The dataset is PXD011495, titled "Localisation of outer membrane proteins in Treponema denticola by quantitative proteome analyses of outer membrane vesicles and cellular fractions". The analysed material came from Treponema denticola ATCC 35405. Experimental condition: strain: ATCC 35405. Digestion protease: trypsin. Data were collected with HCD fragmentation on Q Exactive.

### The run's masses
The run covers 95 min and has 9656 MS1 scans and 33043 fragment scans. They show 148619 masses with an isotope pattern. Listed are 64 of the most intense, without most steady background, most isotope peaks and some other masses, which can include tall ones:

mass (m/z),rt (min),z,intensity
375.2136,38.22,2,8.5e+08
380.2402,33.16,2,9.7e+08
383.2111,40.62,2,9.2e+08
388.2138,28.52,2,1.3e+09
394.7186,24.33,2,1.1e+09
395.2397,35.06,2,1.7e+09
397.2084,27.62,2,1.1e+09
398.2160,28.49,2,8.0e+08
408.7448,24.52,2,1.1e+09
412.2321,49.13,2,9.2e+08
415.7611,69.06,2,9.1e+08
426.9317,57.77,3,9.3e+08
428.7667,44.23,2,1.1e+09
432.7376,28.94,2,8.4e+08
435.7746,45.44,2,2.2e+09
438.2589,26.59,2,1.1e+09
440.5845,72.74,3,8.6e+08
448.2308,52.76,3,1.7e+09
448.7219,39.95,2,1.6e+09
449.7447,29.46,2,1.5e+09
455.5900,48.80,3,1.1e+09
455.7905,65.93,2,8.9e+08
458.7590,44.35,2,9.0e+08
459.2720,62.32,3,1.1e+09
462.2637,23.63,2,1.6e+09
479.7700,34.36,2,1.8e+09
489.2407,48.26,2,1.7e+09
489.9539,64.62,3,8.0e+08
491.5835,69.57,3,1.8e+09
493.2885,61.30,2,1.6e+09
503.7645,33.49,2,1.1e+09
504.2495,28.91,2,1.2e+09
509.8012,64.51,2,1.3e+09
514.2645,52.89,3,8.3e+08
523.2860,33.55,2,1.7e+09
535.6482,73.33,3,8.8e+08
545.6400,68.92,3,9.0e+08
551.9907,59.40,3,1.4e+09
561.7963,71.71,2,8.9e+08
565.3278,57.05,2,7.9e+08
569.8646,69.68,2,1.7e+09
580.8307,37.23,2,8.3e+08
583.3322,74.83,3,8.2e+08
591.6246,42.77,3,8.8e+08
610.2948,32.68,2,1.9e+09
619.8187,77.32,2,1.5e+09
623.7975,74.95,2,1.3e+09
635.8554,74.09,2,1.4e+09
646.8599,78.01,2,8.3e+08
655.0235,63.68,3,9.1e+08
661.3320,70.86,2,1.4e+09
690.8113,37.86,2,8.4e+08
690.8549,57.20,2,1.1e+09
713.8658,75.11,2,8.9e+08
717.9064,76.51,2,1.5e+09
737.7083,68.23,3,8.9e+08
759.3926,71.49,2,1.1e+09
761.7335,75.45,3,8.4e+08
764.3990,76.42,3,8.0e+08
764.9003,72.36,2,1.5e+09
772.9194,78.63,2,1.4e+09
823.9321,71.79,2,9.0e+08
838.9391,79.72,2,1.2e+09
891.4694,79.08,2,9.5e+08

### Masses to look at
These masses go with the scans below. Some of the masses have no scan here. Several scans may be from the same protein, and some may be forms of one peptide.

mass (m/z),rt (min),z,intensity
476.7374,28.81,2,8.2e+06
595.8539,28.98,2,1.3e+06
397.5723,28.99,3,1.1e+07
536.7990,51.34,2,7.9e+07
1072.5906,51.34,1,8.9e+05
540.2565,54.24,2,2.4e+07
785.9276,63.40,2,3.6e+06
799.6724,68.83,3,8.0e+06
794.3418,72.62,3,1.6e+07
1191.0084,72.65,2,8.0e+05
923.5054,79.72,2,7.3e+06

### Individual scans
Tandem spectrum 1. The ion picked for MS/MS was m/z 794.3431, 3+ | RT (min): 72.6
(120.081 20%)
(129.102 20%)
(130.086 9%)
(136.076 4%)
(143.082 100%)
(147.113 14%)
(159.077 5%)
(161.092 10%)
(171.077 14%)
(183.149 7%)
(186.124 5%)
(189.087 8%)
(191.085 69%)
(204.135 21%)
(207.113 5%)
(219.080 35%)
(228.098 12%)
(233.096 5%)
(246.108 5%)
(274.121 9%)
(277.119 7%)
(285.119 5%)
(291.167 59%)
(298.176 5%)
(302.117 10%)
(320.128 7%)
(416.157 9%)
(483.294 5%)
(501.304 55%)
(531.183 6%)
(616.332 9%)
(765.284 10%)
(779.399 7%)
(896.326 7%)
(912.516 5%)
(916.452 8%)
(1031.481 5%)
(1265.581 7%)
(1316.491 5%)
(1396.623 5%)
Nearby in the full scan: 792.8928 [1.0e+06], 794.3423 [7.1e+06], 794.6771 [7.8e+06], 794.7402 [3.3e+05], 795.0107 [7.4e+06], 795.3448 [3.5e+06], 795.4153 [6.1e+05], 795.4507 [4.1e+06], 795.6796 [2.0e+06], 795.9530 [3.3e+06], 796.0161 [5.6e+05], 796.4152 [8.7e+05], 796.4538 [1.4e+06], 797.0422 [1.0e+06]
ID: SMTSGTGSFEMSFDHYDPISGK (confidence 0.99)
Interpreted peaks:
y1: 147.113
y2: 204.135
y3: 291.167
y5: 501.304
y6: 616.332
y7: 779.399
y8: 916.452
y9: 1031.481
y11: 1265.581
y12: 1396.623
b2: 219.080
b3: 320.128
y1-H2O: 129.102
y1-NH3: 130.086
y2-H2O: 186.124
y5-H2O: 483.294
b3-H2O: 302.117
a2: 191.085
GT internal: 159.077
TS-CO internal: 161.092
TS-H2O internal: 171.077
TS internal: 189.087
TSG-H2O internal: 228.098
MT internal: 233.096
TSG internal: 246.108
FE internal: 277.119
PIS internal: 298.176
DHY internal: 416.157
DHYD internal: 531.183
Imm-F: 120.081
Imm-Y: 136.076

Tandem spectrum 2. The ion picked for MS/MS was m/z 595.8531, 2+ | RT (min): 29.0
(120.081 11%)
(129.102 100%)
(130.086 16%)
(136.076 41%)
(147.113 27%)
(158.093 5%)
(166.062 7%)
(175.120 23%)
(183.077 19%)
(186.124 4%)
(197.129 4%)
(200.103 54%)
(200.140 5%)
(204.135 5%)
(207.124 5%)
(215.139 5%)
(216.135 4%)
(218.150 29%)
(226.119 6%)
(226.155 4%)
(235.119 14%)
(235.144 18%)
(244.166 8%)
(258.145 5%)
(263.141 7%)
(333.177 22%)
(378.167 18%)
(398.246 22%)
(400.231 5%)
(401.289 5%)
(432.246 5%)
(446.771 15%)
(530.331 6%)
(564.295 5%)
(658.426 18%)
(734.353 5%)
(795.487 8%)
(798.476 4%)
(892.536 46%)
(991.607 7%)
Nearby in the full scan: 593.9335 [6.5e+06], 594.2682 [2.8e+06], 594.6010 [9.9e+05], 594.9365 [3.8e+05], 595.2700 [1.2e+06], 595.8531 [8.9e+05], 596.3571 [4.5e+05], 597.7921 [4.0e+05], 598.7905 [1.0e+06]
ID: AQVPHKELLR (confidence 0.99)
Interpreted peaks:
y1: 175.120
y3: 401.289
y4: 530.331
y5: 658.426
y6: 795.487
y6++: 398.246
y7: 892.536
y7++: 446.771
y8: 991.607
b2: 200.103
y1-NH3: 158.093
b2-NH3: 183.077

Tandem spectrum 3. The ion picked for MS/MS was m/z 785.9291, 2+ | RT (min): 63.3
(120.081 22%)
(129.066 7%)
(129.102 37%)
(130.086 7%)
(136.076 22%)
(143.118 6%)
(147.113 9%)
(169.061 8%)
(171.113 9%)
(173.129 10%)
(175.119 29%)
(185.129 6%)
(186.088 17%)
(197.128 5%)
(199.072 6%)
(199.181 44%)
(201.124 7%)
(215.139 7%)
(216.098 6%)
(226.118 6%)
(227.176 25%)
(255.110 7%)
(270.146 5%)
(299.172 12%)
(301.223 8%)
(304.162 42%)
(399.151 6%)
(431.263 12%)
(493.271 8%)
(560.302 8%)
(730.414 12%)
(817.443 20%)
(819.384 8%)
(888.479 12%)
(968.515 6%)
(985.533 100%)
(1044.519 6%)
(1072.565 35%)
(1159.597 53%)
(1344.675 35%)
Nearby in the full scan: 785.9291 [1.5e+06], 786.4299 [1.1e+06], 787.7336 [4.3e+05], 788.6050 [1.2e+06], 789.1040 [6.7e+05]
ID: ILGQSSPASGIEE[Methyl]IR (confidence 0.85)
Interpreted peaks:
y1: 175.119
y3: 431.263
y4: 560.302
y6: 730.414
y7: 817.443
y8: 888.479
y9: 985.533
y9++: 493.271
y10: 1072.565
y11: 1159.597
y13: 1344.675
b2: 227.176
y9-NH3: 968.515
a2: 199.181
LG-CO internal: 143.118
LG internal: 171.113
GQ internal: 186.088
QS internal: 216.098
LGQ internal: 299.172

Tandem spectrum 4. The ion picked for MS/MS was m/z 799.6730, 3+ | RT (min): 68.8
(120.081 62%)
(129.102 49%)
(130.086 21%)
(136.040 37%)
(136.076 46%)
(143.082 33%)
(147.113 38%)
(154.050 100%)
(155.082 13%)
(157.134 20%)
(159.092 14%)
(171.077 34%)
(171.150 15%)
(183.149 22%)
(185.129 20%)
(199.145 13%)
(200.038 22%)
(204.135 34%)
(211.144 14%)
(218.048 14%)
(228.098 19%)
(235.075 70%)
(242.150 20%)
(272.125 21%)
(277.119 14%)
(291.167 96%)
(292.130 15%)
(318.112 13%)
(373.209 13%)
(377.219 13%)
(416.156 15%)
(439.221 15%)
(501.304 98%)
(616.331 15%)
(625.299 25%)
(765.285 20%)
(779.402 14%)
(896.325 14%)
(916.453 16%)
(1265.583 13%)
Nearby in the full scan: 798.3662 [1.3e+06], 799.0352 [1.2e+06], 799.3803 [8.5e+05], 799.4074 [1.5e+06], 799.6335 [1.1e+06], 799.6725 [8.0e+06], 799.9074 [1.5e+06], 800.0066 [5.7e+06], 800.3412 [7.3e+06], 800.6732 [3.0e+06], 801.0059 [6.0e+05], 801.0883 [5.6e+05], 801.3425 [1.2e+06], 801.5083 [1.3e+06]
Compared with scan 1, this peptide measures about 15.99 Da heavier. The peaks in common include that scan's y1, y2, y3, y5, y6, y7, y8 and y11. Shifted by that mass: scan 1's b2 to 235.075.
ID: SM[Oxidation]TSGTGSFEMSFDHYDPISGK (confidence 0.90)
Interpreted peaks:
y1: 147.113
y2: 204.135
y3: 291.167
y5: 501.304
y6: 616.331
y7: 779.402
y8: 916.453
y11: 1265.583
b2: 235.075
y1-H2O: 129.102
y1-NH3: 130.086
y5-H2O++: 242.150
b2-CH4SO: 171.077
b3-CH4SO: 272.125
b3-H2O: 318.112
PI-CO internal: 183.149
PI internal: 211.144
FE internal: 277.119
GSF internal: 292.130
DHY internal: 416.156
Imm-F: 120.081
Imm-Y: 136.076

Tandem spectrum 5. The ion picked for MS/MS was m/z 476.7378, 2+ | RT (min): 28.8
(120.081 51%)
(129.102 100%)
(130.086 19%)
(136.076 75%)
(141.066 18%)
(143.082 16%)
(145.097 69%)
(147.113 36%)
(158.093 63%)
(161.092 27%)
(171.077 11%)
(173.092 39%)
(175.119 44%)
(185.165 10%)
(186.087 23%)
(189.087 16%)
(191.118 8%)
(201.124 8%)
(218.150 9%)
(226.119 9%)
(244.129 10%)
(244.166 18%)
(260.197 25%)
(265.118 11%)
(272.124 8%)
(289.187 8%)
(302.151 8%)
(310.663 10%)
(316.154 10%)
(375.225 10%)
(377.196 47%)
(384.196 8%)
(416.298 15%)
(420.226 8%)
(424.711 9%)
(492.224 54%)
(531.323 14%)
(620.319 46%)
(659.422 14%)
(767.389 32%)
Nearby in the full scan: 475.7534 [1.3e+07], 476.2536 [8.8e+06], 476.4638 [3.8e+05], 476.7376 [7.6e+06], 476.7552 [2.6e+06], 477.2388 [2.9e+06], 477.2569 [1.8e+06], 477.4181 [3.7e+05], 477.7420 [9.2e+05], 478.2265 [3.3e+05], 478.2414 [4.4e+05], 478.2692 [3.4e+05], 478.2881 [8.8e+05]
ID: NAFKDAMR (confidence 0.99)
Interpreted peaks:
y1: 175.119
y3: 377.196
y4: 492.224
y5: 620.319
y5++: 310.663
y6: 767.389
y6++: 384.196
b2: 186.087
y5-NH3++: 302.151
a2: 158.093
Imm-F: 120.081

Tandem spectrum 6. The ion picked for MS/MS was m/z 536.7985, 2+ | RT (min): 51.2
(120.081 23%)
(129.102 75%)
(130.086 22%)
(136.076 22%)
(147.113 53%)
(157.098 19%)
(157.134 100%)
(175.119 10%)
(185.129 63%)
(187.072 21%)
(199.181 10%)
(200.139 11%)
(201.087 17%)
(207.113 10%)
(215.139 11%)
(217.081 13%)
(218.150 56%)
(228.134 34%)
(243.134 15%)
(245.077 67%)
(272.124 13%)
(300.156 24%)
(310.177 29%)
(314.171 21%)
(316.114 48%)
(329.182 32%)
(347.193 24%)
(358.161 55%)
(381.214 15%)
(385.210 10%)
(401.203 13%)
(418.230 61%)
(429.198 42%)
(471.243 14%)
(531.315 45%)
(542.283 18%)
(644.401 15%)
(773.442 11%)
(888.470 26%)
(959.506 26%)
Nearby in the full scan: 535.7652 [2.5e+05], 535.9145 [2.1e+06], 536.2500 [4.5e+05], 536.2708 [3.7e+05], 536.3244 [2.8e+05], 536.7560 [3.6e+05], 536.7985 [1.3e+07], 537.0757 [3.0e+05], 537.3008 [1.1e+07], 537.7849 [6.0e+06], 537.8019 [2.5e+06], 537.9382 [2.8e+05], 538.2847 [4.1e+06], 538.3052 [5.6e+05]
ID: IADEIIAEAK (confidence 0.99)
Interpreted peaks:
y1: 147.113
y2: 218.150
y3: 347.193
y4: 418.230
y5: 531.315
y6: 644.401
y7: 773.442
y8: 888.470
y9: 959.506
b2: 185.129
b3: 300.156
b4: 429.198
b5: 542.283
y1-H2O: 129.102
y1-NH3: 130.086
y2-H2O: 200.139
y3-H2O: 329.182
y4-NH3: 401.203
a2: 157.134
AD internal: 187.072
AE internal: 201.087
EI-CO internal: 215.139
DE-CO internal: 217.081
EI internal: 243.134
DE internal: 245.077
AEA internal: 272.124
IAE internal: 314.171
ADE internal: 316.114
DEI internal: 358.161
IAEA internal: 385.210
DEII internal: 471.243

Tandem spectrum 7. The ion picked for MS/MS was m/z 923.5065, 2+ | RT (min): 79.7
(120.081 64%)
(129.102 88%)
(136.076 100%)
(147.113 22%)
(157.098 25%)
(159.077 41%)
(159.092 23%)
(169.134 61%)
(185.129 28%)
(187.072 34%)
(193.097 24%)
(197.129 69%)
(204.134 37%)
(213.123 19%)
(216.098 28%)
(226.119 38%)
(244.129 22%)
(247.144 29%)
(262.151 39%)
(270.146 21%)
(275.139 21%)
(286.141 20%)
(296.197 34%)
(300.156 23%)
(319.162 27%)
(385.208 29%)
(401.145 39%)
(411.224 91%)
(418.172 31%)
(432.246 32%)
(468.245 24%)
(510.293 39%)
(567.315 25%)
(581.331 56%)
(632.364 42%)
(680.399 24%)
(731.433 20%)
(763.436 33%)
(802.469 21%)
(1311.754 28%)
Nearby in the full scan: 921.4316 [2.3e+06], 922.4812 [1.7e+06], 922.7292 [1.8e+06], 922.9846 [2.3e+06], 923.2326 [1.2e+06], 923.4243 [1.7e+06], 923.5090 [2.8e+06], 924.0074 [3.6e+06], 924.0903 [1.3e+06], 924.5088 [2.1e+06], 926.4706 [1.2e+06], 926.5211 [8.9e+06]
ID: GVSAGYPVVDVAVTVLDGK (confidence 0.99)
Interpreted peaks:
y1: 147.113
y2: 204.134
y3: 319.162
y4: 432.246
y6: 632.364
y7: 731.433
y8: 802.469
y13: 1311.754
b2: 157.098
b3: 244.129
b3-H2O: 226.119
a2: 129.102
SAG internal: 216.098
DVA internal: 286.141
PVV internal: 296.197
VDVA internal: 385.208
PVVD internal: 411.224
PVVDV internal: 510.293
PVVDVA internal: 581.331
Imm-Y: 136.076

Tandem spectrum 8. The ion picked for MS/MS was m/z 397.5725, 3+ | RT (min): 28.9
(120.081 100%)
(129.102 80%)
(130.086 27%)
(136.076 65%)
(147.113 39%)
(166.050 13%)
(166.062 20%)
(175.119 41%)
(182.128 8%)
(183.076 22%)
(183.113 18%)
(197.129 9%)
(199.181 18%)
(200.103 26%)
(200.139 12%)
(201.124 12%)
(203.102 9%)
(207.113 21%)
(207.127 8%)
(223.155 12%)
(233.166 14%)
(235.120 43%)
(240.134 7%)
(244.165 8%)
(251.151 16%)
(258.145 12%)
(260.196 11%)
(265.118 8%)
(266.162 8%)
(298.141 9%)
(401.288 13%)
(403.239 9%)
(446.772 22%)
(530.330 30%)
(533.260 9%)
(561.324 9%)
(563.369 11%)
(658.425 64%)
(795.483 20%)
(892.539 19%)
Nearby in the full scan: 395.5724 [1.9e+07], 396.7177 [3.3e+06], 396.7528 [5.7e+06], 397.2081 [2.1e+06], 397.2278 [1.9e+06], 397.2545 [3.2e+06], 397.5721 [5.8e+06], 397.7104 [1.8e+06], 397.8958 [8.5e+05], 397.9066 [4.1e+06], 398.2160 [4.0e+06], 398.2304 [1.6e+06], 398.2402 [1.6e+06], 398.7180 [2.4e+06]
Same neutral mass as scan 2, at another charge and at about the same time. Recurring here: scan 2's b2, y1, y3, y4, y5, y6, y7 and y7++.
ID: AQVPHKELLR (confidence 0.99)
Interpreted peaks:
y1: 175.119
y3: 401.288
y4: 530.330
y5: 658.425
y6: 795.483
y7: 892.539
y7++: 446.772
b2: 200.103
b2-NH3: 183.076

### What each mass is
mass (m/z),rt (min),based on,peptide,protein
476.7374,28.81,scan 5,NAFKDAMR,Elongation factor G (Q73P52)
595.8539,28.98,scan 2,AQVPHKELLR,Elongation factor G (Q73P52)
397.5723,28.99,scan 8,AQVPHKELLR,Elongation factor G (Q73P52)
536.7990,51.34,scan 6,IADEIIAEAK,Elongation factor G (Q73P52)
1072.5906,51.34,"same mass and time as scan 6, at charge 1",IADEIIAEAK,Elongation factor G (Q73P52)
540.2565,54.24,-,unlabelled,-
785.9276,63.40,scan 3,ILGQSSPASGIEE[Methyl]IR,Elongation factor G (Q73P52)
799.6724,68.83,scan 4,SM[Oxidation]TSGTGSFEMSFDHYDPISGK,Elongation factor G (Q73P52)
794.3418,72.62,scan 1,SMTSGTGSFEMSFDHYDPISGK,Elongation factor G (Q73P52)
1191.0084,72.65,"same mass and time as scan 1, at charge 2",SMTSGTGSFEMSFDHYDPISGK,Elongation factor G (Q73P52)
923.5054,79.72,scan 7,GVSAGYPVVDVAVTVLDGK,Elongation factor G (Q73P52)

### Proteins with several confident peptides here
- Scans 1, 2, 3, 4, 5, 6, 7 and 8: 6 peptides of Elongation factor G (TDE_0947, Q73P52). These scans cover residues 544-562, 579-586, 622-646 and 653-684 of its 692 residues.